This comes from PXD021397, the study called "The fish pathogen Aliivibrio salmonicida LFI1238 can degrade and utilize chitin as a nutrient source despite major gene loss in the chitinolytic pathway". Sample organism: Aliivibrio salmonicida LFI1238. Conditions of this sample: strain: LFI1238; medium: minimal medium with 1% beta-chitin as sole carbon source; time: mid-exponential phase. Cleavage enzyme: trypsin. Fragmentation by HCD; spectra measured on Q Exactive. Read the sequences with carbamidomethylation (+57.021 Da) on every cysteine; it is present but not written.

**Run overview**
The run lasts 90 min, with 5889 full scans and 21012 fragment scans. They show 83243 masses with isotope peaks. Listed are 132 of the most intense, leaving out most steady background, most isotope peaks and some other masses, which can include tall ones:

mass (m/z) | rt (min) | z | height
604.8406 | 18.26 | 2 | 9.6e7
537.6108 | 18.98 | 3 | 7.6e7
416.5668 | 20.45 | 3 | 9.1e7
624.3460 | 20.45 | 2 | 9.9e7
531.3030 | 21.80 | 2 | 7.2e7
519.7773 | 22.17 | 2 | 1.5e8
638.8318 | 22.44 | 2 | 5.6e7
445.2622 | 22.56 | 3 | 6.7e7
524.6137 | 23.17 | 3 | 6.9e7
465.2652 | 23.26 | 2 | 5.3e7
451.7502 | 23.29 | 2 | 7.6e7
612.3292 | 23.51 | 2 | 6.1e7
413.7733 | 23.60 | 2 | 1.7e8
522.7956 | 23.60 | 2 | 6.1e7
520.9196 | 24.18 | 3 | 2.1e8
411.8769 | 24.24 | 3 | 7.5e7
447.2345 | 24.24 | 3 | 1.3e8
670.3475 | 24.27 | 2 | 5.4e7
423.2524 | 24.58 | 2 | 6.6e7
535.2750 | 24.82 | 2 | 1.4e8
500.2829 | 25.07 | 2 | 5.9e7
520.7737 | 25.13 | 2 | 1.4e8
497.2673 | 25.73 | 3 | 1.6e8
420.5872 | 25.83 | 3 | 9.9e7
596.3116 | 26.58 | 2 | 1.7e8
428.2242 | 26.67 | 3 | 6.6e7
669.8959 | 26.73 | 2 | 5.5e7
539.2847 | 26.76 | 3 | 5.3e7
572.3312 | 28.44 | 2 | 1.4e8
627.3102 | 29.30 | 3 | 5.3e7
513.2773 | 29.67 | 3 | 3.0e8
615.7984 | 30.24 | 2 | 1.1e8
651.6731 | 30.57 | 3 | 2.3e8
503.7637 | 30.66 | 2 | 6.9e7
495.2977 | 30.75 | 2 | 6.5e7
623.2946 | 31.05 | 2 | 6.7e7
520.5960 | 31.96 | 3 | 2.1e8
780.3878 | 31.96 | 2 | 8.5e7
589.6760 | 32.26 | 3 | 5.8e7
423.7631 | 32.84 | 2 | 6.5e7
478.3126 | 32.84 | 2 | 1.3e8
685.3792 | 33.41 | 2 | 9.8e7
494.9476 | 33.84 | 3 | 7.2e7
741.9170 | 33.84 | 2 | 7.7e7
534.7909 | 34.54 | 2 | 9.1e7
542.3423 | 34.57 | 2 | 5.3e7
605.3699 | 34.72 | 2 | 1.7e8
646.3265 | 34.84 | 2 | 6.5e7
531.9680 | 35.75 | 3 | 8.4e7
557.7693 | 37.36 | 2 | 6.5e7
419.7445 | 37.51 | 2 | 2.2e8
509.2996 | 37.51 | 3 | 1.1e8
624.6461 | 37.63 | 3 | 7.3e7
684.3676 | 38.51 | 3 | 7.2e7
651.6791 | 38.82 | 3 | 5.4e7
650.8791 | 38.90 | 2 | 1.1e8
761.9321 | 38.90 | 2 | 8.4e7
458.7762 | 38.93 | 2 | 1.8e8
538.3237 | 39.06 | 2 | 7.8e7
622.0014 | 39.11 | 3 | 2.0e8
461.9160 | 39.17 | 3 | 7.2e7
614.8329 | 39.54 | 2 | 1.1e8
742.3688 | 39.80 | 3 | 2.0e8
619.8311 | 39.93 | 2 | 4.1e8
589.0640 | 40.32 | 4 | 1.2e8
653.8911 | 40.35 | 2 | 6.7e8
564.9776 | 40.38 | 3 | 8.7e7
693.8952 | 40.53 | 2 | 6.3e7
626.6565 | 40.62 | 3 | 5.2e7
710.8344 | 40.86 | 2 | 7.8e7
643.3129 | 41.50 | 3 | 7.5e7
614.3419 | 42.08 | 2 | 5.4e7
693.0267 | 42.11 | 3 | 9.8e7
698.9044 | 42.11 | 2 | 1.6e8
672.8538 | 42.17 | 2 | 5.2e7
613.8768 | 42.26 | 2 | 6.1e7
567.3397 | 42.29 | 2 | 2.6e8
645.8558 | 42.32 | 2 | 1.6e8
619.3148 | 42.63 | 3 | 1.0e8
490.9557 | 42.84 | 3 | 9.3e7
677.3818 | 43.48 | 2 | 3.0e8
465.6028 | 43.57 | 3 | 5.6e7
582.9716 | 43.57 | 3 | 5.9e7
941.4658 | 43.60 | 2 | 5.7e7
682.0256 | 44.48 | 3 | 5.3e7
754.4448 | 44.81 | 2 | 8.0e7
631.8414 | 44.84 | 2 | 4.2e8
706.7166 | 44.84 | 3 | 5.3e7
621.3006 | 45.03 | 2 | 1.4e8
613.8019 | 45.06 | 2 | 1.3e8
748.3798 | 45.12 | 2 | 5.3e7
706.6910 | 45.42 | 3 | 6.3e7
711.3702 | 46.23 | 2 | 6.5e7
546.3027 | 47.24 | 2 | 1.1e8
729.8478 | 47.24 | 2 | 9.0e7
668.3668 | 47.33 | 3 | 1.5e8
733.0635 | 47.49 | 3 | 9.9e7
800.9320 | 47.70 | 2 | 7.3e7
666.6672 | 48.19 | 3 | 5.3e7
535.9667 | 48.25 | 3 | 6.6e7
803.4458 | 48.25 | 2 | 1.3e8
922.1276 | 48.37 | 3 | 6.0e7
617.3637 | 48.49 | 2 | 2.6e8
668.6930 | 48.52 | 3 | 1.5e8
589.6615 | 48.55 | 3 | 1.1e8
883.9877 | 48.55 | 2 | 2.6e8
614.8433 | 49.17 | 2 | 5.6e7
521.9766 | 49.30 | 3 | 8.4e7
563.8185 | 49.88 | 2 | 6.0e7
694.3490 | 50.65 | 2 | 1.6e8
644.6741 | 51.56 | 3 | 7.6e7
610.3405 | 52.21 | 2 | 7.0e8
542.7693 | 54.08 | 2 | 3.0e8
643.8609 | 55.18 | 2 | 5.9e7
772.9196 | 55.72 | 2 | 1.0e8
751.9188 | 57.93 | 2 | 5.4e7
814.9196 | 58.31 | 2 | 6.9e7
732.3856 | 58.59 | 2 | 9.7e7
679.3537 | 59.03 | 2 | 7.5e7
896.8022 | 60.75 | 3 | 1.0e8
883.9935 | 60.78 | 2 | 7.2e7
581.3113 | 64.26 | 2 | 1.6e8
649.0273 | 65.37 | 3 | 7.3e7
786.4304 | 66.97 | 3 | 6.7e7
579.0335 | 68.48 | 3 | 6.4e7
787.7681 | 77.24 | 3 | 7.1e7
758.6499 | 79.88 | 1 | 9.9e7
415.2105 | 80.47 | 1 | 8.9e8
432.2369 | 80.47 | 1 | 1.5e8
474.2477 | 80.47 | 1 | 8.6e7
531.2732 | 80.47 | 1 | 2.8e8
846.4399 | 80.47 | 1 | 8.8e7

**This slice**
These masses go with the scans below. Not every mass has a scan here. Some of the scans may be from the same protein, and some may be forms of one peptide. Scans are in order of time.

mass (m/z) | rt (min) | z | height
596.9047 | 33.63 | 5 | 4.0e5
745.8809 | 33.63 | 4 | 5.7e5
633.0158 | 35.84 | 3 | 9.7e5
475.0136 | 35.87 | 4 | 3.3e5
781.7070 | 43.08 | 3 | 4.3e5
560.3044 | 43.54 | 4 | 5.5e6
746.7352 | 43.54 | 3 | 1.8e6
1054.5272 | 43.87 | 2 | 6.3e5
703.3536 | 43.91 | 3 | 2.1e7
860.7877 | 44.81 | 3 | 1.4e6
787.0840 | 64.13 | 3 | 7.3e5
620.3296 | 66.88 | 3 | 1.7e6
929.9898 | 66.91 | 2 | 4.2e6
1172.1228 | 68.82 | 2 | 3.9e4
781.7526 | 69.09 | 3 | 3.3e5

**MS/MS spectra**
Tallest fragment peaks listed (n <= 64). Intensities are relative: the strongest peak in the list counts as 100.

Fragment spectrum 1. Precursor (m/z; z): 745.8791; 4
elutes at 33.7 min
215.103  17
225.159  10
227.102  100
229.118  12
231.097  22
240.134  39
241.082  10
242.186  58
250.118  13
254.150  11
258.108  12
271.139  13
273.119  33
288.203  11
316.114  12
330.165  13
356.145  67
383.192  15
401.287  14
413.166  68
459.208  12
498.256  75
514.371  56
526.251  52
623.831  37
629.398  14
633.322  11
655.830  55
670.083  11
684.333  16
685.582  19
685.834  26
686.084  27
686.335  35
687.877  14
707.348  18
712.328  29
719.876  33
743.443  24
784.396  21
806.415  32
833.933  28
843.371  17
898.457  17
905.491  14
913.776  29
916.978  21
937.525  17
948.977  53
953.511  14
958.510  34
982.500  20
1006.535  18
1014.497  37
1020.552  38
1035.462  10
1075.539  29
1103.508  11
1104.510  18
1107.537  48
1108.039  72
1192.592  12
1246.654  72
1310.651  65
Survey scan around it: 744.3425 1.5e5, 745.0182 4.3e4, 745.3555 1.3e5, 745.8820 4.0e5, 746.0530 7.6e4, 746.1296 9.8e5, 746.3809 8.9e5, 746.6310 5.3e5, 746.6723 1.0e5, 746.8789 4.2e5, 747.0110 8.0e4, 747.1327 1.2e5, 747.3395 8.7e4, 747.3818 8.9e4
Plausible peptides:
* LKPEEGIWMTEVEKPEM[Oxidation]GHNDILIR (99%)
From: L-threonine 3-dehydrogenase (tdh, B6ESA4)
Explained peaks:
  288.20 y2
  401.29 y3
  514.37 y4
  629.40 y5
  743.44 y6
  937.53 y8
  1310.65 y11
  655.83 y11 2+
  719.88 y12 2+
  784.40 y13 2+
  833.93 y14 2+
  898.46 y15 2+
  1014.50 y17 2+
  1107.54 y18 2+
  1192.59 y20 2+
  913.78 y23 3+
  685.58 y23 4+
  242.19 b2
  953.51 b8
  948.98 b16 2+
  1020.55 y9-CH4SO
  1246.65 y11-CH4SO
  623.83 y11-CH4SO 2+
  687.88 y12-CH4SO 2+
  982.50 y17-CH4SO 2+
  1075.54 y18-CH4SO 2+
  225.16 b2-NH3
  316.11 EEG internal
  330.17 TEV internal
  356.15 PEE internal
  413.17 PEEG internal
  459.21 TEVE internal
  526.25 PEEGI internal
  712.33 PEEGIW internal
  685.83 y23 4+ M+1
  686.08 y23 4+ M+2
  686.34 y23 4+ M+3
  1108.04 y18 2+ M+1

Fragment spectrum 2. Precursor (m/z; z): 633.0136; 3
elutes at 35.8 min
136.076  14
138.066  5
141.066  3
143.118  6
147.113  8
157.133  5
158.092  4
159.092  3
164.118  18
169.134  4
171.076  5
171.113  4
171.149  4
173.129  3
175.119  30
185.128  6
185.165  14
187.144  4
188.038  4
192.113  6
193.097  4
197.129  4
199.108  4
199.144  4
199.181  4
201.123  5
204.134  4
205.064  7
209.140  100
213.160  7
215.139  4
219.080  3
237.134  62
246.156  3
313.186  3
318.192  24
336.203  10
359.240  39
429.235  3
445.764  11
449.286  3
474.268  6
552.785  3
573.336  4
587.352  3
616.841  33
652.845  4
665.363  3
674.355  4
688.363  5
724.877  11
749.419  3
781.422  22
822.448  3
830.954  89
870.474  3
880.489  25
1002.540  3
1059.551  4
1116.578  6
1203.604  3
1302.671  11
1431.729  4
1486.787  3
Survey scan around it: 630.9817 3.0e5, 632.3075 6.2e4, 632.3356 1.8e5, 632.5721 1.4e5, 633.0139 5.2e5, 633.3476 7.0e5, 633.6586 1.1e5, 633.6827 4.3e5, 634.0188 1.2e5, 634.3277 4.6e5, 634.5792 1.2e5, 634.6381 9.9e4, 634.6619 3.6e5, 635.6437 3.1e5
Plausible peptides:
* HVVITDVNEFRLDLAR (99%)
From: L-threonine 3-dehydrogenase (tdh, B6ESA4)
Explained peaks:
  175.12 y1
  246.16 y2
  359.24 y3
  474.27 y4
  587.35 y5
  445.76 y7 2+
  616.84 y10 2+
  674.36 y11 2+
  724.88 y12 2+
  781.42 y13 2+
  830.95 y14 2+
  880.49 y15 2+
  237.13 b2
  336.20 b3
  449.29 b4
  665.36 b6
  158.09 y1-NH3
  1002.54 y8-NH3
  1116.58 y9-NH3
  1431.73 y12-NH3
  822.45 y14-NH3 2+
  318.19 b3-H2O
  209.14 a2
  157.13 LA-CO internal
  171.15 VV-CO internal
  185.13 LA internal
  185.17 VI-CO internal
  187.14 IT-CO internal
  197.13 IT-H2O internal
  199.14 VV internal
  213.16 VI internal
  215.14 IT internal
  429.24 VITD internal

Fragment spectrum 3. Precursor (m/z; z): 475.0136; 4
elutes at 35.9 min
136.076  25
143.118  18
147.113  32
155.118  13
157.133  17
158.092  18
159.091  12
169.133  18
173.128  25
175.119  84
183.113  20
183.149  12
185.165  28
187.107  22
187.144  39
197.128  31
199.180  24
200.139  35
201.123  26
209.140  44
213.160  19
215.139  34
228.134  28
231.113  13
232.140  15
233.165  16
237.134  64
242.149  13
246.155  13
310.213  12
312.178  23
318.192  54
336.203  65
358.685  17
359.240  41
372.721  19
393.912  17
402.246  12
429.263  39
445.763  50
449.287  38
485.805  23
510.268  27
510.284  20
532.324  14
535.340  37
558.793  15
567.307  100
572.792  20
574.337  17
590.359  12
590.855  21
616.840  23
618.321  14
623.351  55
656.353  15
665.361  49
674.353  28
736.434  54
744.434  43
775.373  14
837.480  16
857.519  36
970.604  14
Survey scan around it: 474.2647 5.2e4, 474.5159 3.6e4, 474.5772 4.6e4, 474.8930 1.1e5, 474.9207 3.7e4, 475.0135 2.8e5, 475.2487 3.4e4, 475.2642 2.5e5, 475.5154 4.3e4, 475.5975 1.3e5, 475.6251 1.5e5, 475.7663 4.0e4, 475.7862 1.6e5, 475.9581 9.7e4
Same neutral mass as scan 2, at another charge and at about the same time. Shared peaks include that scan's b4, b6, y1, y2, y3, y7 2+, y10 2+ and y11 2+.
Plausible peptides:
* HVVITDVNEFRLDLAR (99%)
From: L-threonine 3-dehydrogenase (tdh, B6ESA4)
Explained peaks:
  175.12 y1
  246.16 y2
  359.24 y3
  445.76 y7 2+
  510.28 y8 2+
  567.31 y9 2+
  616.84 y10 2+
  674.35 y11 2+
  237.13 b2
  336.20 b3
  449.29 b4
  665.36 b6
  158.09 y1-NH3
  558.79 y9-NH3 2+
  318.19 b3-H2O
  532.32 b5-H2O
  209.14 a2

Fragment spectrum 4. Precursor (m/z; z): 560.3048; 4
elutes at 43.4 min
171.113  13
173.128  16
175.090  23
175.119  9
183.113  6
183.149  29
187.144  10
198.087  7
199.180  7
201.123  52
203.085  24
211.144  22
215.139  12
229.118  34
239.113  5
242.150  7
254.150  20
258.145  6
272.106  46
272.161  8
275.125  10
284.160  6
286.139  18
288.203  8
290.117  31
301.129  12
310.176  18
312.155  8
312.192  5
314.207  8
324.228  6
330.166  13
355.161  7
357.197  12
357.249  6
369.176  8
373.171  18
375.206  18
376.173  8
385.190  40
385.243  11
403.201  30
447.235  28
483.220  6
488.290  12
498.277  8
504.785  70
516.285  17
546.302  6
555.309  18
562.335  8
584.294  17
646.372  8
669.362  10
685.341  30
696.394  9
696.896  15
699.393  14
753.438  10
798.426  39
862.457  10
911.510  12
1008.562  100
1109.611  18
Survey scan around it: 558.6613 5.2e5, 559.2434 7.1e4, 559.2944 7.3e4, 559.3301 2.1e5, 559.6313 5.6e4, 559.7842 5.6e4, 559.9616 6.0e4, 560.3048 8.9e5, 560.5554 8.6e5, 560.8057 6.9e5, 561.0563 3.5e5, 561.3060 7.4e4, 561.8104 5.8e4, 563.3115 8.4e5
Plausible peptides:
* MASLIQSGLDLTPIITHHYK (99%)
From: L-threonine 3-dehydrogenase (tdh, B6ESA4)
Explained peaks:
  310.18 y2
  447.24 y3
  584.29 y4
  685.34 y5
  229.12 y5 3+
  798.43 y6
  911.51 y7
  1008.56 y8
  504.79 y8 2+
  1109.61 y9
  555.31 y9 2+
  669.36 y11 2+
  203.09 b2
  290.12 b3
  403.20 b4
  516.29 b5
  546.30 y9-H2O 2+
  272.11 b3-H2O
  385.19 b4-H2O
  498.28 b5-H2O
  175.09 a2
  375.21 a4
  488.29 a5
  171.11 GL internal
  173.13 SL-CO internal
  183.11 SL-H2O internal
  183.15 PI-CO internal
  187.14 LT-CO internal
  201.12 SL internal
  211.14 PI internal
  215.14 LT internal
  239.11 TH internal
  242.15 IQ internal
  254.15 ASL-H2O internal
  258.15 SGL internal
  272.16 ASL internal
  275.13 HH internal
  286.14 GLD internal
  301.13 HY internal
  312.16 DLT-H2O internal
  312.19 LTP internal
  314.21 SLI internal
  324.23 PII internal
  330.17 DLT internal
  373.17 SGLD internal
  376.17 THH internal
  385.24 ASLI internal
  562.34 PIITH internal
  699.39 PIITHH internal

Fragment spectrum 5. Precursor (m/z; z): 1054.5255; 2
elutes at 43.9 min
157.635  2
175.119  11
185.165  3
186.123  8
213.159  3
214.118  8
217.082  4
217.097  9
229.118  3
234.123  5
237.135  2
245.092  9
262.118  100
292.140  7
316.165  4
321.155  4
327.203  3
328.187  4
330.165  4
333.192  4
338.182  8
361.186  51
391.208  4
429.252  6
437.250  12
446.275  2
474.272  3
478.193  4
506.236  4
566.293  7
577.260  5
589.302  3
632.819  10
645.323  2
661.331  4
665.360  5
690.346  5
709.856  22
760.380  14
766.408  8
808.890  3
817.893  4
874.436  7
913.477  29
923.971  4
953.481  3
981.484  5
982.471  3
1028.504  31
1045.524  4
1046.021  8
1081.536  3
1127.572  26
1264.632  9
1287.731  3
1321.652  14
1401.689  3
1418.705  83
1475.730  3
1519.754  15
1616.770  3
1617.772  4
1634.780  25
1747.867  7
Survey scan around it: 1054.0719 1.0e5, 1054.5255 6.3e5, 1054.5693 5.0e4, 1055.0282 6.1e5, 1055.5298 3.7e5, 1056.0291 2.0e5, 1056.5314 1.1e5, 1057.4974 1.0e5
Plausible peptides:
* FNVIDTPGHVDFTVEVYR (99%)
From: Elongation factor G (fusA, B6ENH1)
Explained peaks:
  175.12 y1
  338.18 y2
  437.25 y3
  566.29 y4
  665.36 y5
  766.41 y6
  913.48 y7
  1028.50 y8
  1127.57 y9
  1264.63 y10
  632.82 y10 2+
  1321.65 y11
  661.33 y11 2+
  1418.71 y12
  709.86 y12 2+
  1519.75 y13
  760.38 y13 2+
  1634.78 y14
  817.89 y14 2+
  1747.87 y15
  874.44 y15 2+
  923.97 y16 2+
  262.12 b2
  361.19 b3
  474.27 b4
  589.30 b5
  690.35 b6
  981.48 b9
  321.16 y2-NH3
  1401.69 y12-NH3
  1616.77 y14-H2O
  808.89 y14-H2O 2+
  245.09 b2-NH3
  234.12 a2
  333.19 a3
  446.28 a4
  953.48 a9
  1045.52 prec-H2O 2+
  1046.02 prec-NH3 2+
  185.17 VI-CO internal
  186.12 NV-CO internal
  213.16 VI internal
  214.12 NV internal
  217.08 DT internal
  229.12 ID internal
  237.14 HV internal
  292.14 PGH internal
  327.20 NVI internal
  328.19 VID internal
  330.17 IDT internal
  391.21 PGHV internal
  506.24 PGHVD internal
  1617.77 y14-H2O M+1

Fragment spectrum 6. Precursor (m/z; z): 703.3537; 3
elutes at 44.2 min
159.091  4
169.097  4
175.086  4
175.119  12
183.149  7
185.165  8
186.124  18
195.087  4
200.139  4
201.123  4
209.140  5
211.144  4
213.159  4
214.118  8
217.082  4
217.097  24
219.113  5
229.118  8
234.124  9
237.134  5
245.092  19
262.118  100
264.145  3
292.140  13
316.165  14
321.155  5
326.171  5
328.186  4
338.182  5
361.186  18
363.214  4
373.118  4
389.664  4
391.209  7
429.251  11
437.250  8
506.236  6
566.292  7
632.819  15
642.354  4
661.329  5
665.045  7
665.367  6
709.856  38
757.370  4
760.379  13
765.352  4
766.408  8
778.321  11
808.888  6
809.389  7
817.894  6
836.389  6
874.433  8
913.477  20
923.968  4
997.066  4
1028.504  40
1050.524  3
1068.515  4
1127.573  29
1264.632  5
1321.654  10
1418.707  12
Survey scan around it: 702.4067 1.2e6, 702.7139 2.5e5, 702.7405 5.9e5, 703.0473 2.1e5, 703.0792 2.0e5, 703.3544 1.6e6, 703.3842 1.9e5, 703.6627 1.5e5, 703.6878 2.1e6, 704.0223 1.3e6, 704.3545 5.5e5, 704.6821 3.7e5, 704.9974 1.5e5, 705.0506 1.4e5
The same neutral mass as scan 5, in a different charge state and at about the same time. Recurring here: that scan's y11, y11 2+, y12, y12 2+, y13 2+, y14 2+, y15 2+ and y16 2+.
Plausible peptides:
* FNVIDTPGHVDFTVEVYR (99%)
From: Elongation factor G (fusA, B6ENH1)
Explained peaks:
  175.12 y1
  338.18 y2
  437.25 y3
  566.29 y4
  665.37 y5
  766.41 y6
  913.48 y7
  1028.50 y8
  1127.57 y9
  1264.63 y10
  632.82 y10 2+
  1321.65 y11
  661.33 y11 2+
  1418.71 y12
  709.86 y12 2+
  760.38 y13 2+
  817.89 y14 2+
  874.43 y15 2+
  923.97 y16 2+
  262.12 b2
  361.19 b3
  321.16 y2-NH3
  808.89 y14-H2O 2+
  245.09 b2-NH3
  234.12 a2
  185.17 VI-CO internal
  186.12 NV-CO internal
  195.09 GH internal
  201.12 TV internal
  209.14 HV-CO internal
  213.16 VI internal
  214.12 NV internal
  217.08 DT internal
  229.12 ID internal
  237.13 HV internal
  292.14 PGH internal
  328.19 VID internal
  391.21 PGHV internal
  506.24 PGHVD internal
  809.39 y14-H2O 2+ M+1

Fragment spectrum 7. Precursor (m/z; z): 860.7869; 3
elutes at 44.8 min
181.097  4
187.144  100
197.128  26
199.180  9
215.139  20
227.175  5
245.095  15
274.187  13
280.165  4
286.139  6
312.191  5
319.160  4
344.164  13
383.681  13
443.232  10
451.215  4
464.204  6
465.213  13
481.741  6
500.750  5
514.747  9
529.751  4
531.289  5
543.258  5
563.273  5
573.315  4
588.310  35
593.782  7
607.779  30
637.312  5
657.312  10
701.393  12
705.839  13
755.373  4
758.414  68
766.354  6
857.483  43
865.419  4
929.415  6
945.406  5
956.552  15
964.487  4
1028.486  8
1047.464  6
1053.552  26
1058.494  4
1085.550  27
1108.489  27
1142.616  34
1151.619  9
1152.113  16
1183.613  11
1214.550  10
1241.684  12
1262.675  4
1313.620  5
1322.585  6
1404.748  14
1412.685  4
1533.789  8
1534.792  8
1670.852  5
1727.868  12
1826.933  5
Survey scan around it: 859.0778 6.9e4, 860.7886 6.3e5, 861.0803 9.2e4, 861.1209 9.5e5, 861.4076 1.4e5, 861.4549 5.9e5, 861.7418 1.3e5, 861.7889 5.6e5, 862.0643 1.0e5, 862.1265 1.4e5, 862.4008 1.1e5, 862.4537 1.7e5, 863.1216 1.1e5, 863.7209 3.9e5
Plausible peptides:
* TIPVPM[Oxidation]VVGHEYVGEVVGIGQEVR (99%)
From: L-threonine 3-dehydrogenase (tdh, B6ESA4)
Explained peaks:
  274.19 y2
  531.29 y4
  588.31 y5
  701.39 y6
  758.41 y7
  857.48 y8
  956.55 y9
  1142.62 y11
  1241.68 y12
  1404.75 y13
  1533.79 y14
  1670.85 y15
  1727.87 y16
  1826.93 y17
  1085.55 y20 2+
  1183.61 y22 2+
  215.14 b2
  312.19 b3
  1053.55 y20-CH4SO 2+
  1151.62 y22-CH4SO 2+
  197.13 b2-H2O
  187.14 a2
  245.10 PM[Oxidation] internal
  286.14 VGE internal
  344.16 VPM[Oxidation] internal
  443.23 VPM[Oxidation]V internal
  637.31 PM[Oxidation]VVGH internal
  1152.11 y22-CH4SO 2+ M+1
  1534.79 y14 M+1

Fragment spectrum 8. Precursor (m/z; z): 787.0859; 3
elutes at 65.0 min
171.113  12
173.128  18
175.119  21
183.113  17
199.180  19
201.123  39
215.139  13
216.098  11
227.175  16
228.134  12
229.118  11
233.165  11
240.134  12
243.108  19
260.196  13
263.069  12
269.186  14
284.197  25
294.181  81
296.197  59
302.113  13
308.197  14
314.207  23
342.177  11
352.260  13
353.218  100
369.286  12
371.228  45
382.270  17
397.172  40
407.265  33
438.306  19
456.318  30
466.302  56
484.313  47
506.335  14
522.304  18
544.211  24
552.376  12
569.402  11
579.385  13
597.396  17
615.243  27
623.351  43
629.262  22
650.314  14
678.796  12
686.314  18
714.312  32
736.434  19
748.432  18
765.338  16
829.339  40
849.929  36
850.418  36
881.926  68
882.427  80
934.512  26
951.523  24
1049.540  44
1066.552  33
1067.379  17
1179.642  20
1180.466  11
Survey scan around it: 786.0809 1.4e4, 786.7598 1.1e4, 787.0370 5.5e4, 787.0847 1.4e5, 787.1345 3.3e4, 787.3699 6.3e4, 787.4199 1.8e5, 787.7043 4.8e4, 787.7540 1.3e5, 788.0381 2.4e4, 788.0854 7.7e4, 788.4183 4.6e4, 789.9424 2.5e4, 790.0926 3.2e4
Plausible peptides:
* ISLLGIPPSDM[Oxidation]AVDWNQVIFK (98%)
From: L-threonine 3-dehydrogenase (tdh, B6ESA4)
Explained peaks:
  294.18 y2
  407.27 y3
  506.34 y4
  748.43 y6
  934.51 y7
  1049.54 y8
  881.93 y15 2+
  201.12 b2
  314.21 b3
  484.31 b5
  597.40 b6
  849.93 y15-CH4SO 2+
  183.11 b2-H2O
  296.20 b3-H2O
  466.30 b5-H2O
  579.39 b6-H2O
  173.13 a2
  456.32 a5
  569.40 a6
  284.20 LLG internal
  308.20 IPP internal
  342.18 NQV internal
  371.23 SLLG internal
  397.17 PPSD internal
  544.21 DWNQ internal
  615.24 PPSDM[Oxidation]A internal
  882.43 y15 2+ M+1

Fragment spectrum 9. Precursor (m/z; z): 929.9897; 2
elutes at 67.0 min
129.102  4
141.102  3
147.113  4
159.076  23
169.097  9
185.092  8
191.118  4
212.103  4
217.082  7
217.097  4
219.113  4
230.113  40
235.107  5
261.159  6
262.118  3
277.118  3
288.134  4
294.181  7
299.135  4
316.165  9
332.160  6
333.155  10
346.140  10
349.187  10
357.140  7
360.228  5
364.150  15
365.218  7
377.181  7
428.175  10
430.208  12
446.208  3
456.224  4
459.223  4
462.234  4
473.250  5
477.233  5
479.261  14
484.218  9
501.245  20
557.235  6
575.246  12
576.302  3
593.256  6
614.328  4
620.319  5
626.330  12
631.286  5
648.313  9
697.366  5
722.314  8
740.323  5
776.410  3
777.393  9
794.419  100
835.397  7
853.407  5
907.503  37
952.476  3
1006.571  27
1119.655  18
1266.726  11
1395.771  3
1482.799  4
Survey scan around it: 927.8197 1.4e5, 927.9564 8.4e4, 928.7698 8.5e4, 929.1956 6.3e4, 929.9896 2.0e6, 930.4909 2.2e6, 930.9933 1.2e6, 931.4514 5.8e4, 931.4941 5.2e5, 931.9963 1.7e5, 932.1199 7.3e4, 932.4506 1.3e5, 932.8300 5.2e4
Plausible peptides:
* TGAFSEFLVIPAFNAFK (99%)
From: L-threonine 3-dehydrogenase (tdh, B6ESA4)
Explained peaks:
  147.11 y1
  294.18 y2
  365.22 y3
  479.26 y4
  626.33 y5
  697.37 y6
  794.42 y7
  907.50 y8
  1006.57 y9
  1119.66 y10
  1266.73 y11
  1395.77 y12
  1482.80 y13
  159.08 b2
  230.11 b3
  377.18 b4
  593.26 b6
  740.32 b7
  853.41 b8
  952.48 b9
  129.10 y1-H2O
  462.23 y4-NH3
  777.39 y7-NH3
  212.10 b3-H2O
  446.21 b5-H2O
  575.25 b6-H2O
  722.31 b7-H2O
  835.40 b8-H2O
  349.19 a4
  141.10 PA-CO internal
  169.10 PA internal
  191.12 AF-CO internal
  217.08 SE internal
  217.10 FS-H2O internal
  219.11 AF internal
  235.11 FS internal
  261.16 FL internal
  262.12 FN internal
  277.12 EF internal
  316.17 PAF internal
  333.16 AFN internal
  346.14 FSE-H2O internal
  360.23 FLV internal
  364.15 FSE internal
  430.21 PAFN internal
  477.23 SEFL internal
  501.25 PAFNA internal
  648.31 PAFNAF internal

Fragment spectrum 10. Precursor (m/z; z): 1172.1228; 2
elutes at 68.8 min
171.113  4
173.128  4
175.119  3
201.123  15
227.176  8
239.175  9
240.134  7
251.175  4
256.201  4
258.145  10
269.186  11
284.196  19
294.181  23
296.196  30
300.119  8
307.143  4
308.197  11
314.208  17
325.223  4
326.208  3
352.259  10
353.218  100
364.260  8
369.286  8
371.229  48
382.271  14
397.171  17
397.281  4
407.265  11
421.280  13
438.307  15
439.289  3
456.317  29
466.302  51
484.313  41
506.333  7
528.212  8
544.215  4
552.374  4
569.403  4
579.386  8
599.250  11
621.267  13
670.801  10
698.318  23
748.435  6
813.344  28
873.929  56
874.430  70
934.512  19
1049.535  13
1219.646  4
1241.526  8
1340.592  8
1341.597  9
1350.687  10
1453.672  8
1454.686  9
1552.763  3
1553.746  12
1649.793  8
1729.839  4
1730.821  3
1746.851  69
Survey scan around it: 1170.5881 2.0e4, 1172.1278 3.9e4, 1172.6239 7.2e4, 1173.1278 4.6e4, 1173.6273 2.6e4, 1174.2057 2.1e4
Against scan 8, this peptide measures about 16.00 Da lighter. Shared peaks include that scan's b3, b5, y2, y3, y4, y6, y7 and y8. Moved by the same mass, divided by the ion's charge: scan 8's y15 2+ to 873.93.
Plausible peptides:
* ISLLGIPPSDMAVDWNQVIFK (95%)
From: L-threonine 3-dehydrogenase (tdh, B6ESA4)
Explained peaks:
  294.18 y2
  407.27 y3
  506.33 y4
  748.44 y6
  934.51 y7
  1049.54 y8
  1219.65 y10
  1350.69 y11
  1649.79 y14
  1746.85 y15
  873.93 y15 2+
  201.12 b2
  314.21 b3
  484.31 b5
  1729.84 y15-NH3
  296.20 b3-H2O
  466.30 b5-H2O
  579.39 b6-H2O
  173.13 a2
  456.32 a5
  284.20 LLG internal
  300.12 PSD internal
  308.20 IPP internal
  371.23 SLLG internal
  397.17 PPSD internal
  397.28 LLGI internal
  528.21 PPSDM internal
  544.22 DWNQ internal
  599.25 PPSDMA internal
  874.43 y15 2+ M+1

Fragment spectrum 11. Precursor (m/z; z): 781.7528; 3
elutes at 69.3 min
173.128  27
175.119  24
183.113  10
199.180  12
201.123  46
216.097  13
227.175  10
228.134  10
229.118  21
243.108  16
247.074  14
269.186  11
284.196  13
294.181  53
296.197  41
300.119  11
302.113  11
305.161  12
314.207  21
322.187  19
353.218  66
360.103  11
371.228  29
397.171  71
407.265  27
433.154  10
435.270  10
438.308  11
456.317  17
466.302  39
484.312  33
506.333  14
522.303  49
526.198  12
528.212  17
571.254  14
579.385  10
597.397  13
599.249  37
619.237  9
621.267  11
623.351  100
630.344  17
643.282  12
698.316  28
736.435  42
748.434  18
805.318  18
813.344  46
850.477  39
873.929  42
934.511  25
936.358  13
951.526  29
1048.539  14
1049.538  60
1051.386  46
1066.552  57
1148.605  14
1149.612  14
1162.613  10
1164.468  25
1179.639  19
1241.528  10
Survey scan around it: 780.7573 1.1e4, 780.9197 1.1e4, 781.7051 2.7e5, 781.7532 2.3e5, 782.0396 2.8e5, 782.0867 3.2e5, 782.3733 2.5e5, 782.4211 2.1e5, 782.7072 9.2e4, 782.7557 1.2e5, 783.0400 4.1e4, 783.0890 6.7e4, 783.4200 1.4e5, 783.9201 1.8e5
Same neutral mass as scan 10, in a different charge state. Recurring here: scan 10's b5, y2, y3, y4, y6, y7, y8 and y15 2+.
Plausible peptides:
* ISLLGIPPSDMAVDWNQVIFK (99%)
From: L-threonine 3-dehydrogenase (tdh, B6ESA4)
Explained peaks:
  294.18 y2
  407.27 y3
  506.33 y4
  748.43 y6
  934.51 y7
  1049.54 y8
  1148.61 y9
  873.93 y15 2+
  201.12 b2
  314.21 b3
  484.31 b5
  597.40 b6
  183.11 b2-H2O
  296.20 b3-H2O
  466.30 b5-H2O
  579.39 b6-H2O
  173.13 a2
  456.32 a5
  284.20 LLG internal
  300.12 PSD internal
  371.23 SLLG internal
  397.17 PPSD internal
  528.21 PPSDM internal
  599.25 PPSDMA internal
  1149.61 y9 M+1
Further peaks fit a co-eluting peptide: MKDDEWMDILDTNLTSIFR (3+, m/z 781.71): y1 175.12, y2 322.19, y3 435.27, y4 522.30, b5 619.24, y5 623.35, y6 736.44, b6 805.32, y7 850.48, b7 936.36, y8 951.53, b8 1051.39, y9 1066.55, b9 1164.47, y10 1179.64

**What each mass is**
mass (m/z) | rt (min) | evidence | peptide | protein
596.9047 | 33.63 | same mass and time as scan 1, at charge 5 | LKPEEGIWMTEVEKPEM[Oxidation]GHNDILIR | tdh
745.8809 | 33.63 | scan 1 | LKPEEGIWMTEVEKPEM[Oxidation]GHNDILIR | tdh
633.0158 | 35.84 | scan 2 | HVVITDVNEFRLDLAR | tdh
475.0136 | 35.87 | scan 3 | HVVITDVNEFRLDLAR | tdh
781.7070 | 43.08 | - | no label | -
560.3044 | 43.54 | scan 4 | MASLIQSGLDLTPIITHHYK | tdh
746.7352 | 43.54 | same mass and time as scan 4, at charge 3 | MASLIQSGLDLTPIITHHYK | tdh
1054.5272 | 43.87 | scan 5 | FNVIDTPGHVDFTVEVYR | fusA
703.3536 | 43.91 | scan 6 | FNVIDTPGHVDFTVEVYR | fusA
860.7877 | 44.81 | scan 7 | TIPVPM[Oxidation]VVGHEYVGEVVGIGQEVR | tdh
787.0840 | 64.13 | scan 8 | ISLLGIPPSDM[Oxidation]AVDWNQVIFK | tdh
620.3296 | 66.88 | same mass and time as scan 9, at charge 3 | TGAFSEFLVIPAFNAFK | tdh
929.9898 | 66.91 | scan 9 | TGAFSEFLVIPAFNAFK | tdh
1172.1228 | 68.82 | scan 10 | ISLLGIPPSDMAVDWNQVIFK | tdh
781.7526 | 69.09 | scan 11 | ISLLGIPPSDMAVDWNQVIFK | tdh

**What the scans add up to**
- Scans 1, 2, 3, 4, 7, 8, 9, 10 and 11: 6 peptides of L-threonine 3-dehydrogenase (tdh, B6ESA4). These scans cover residues 9-33, 56-79, 120-136, 192-207, 261-281 and 300-319 of its 343 residues.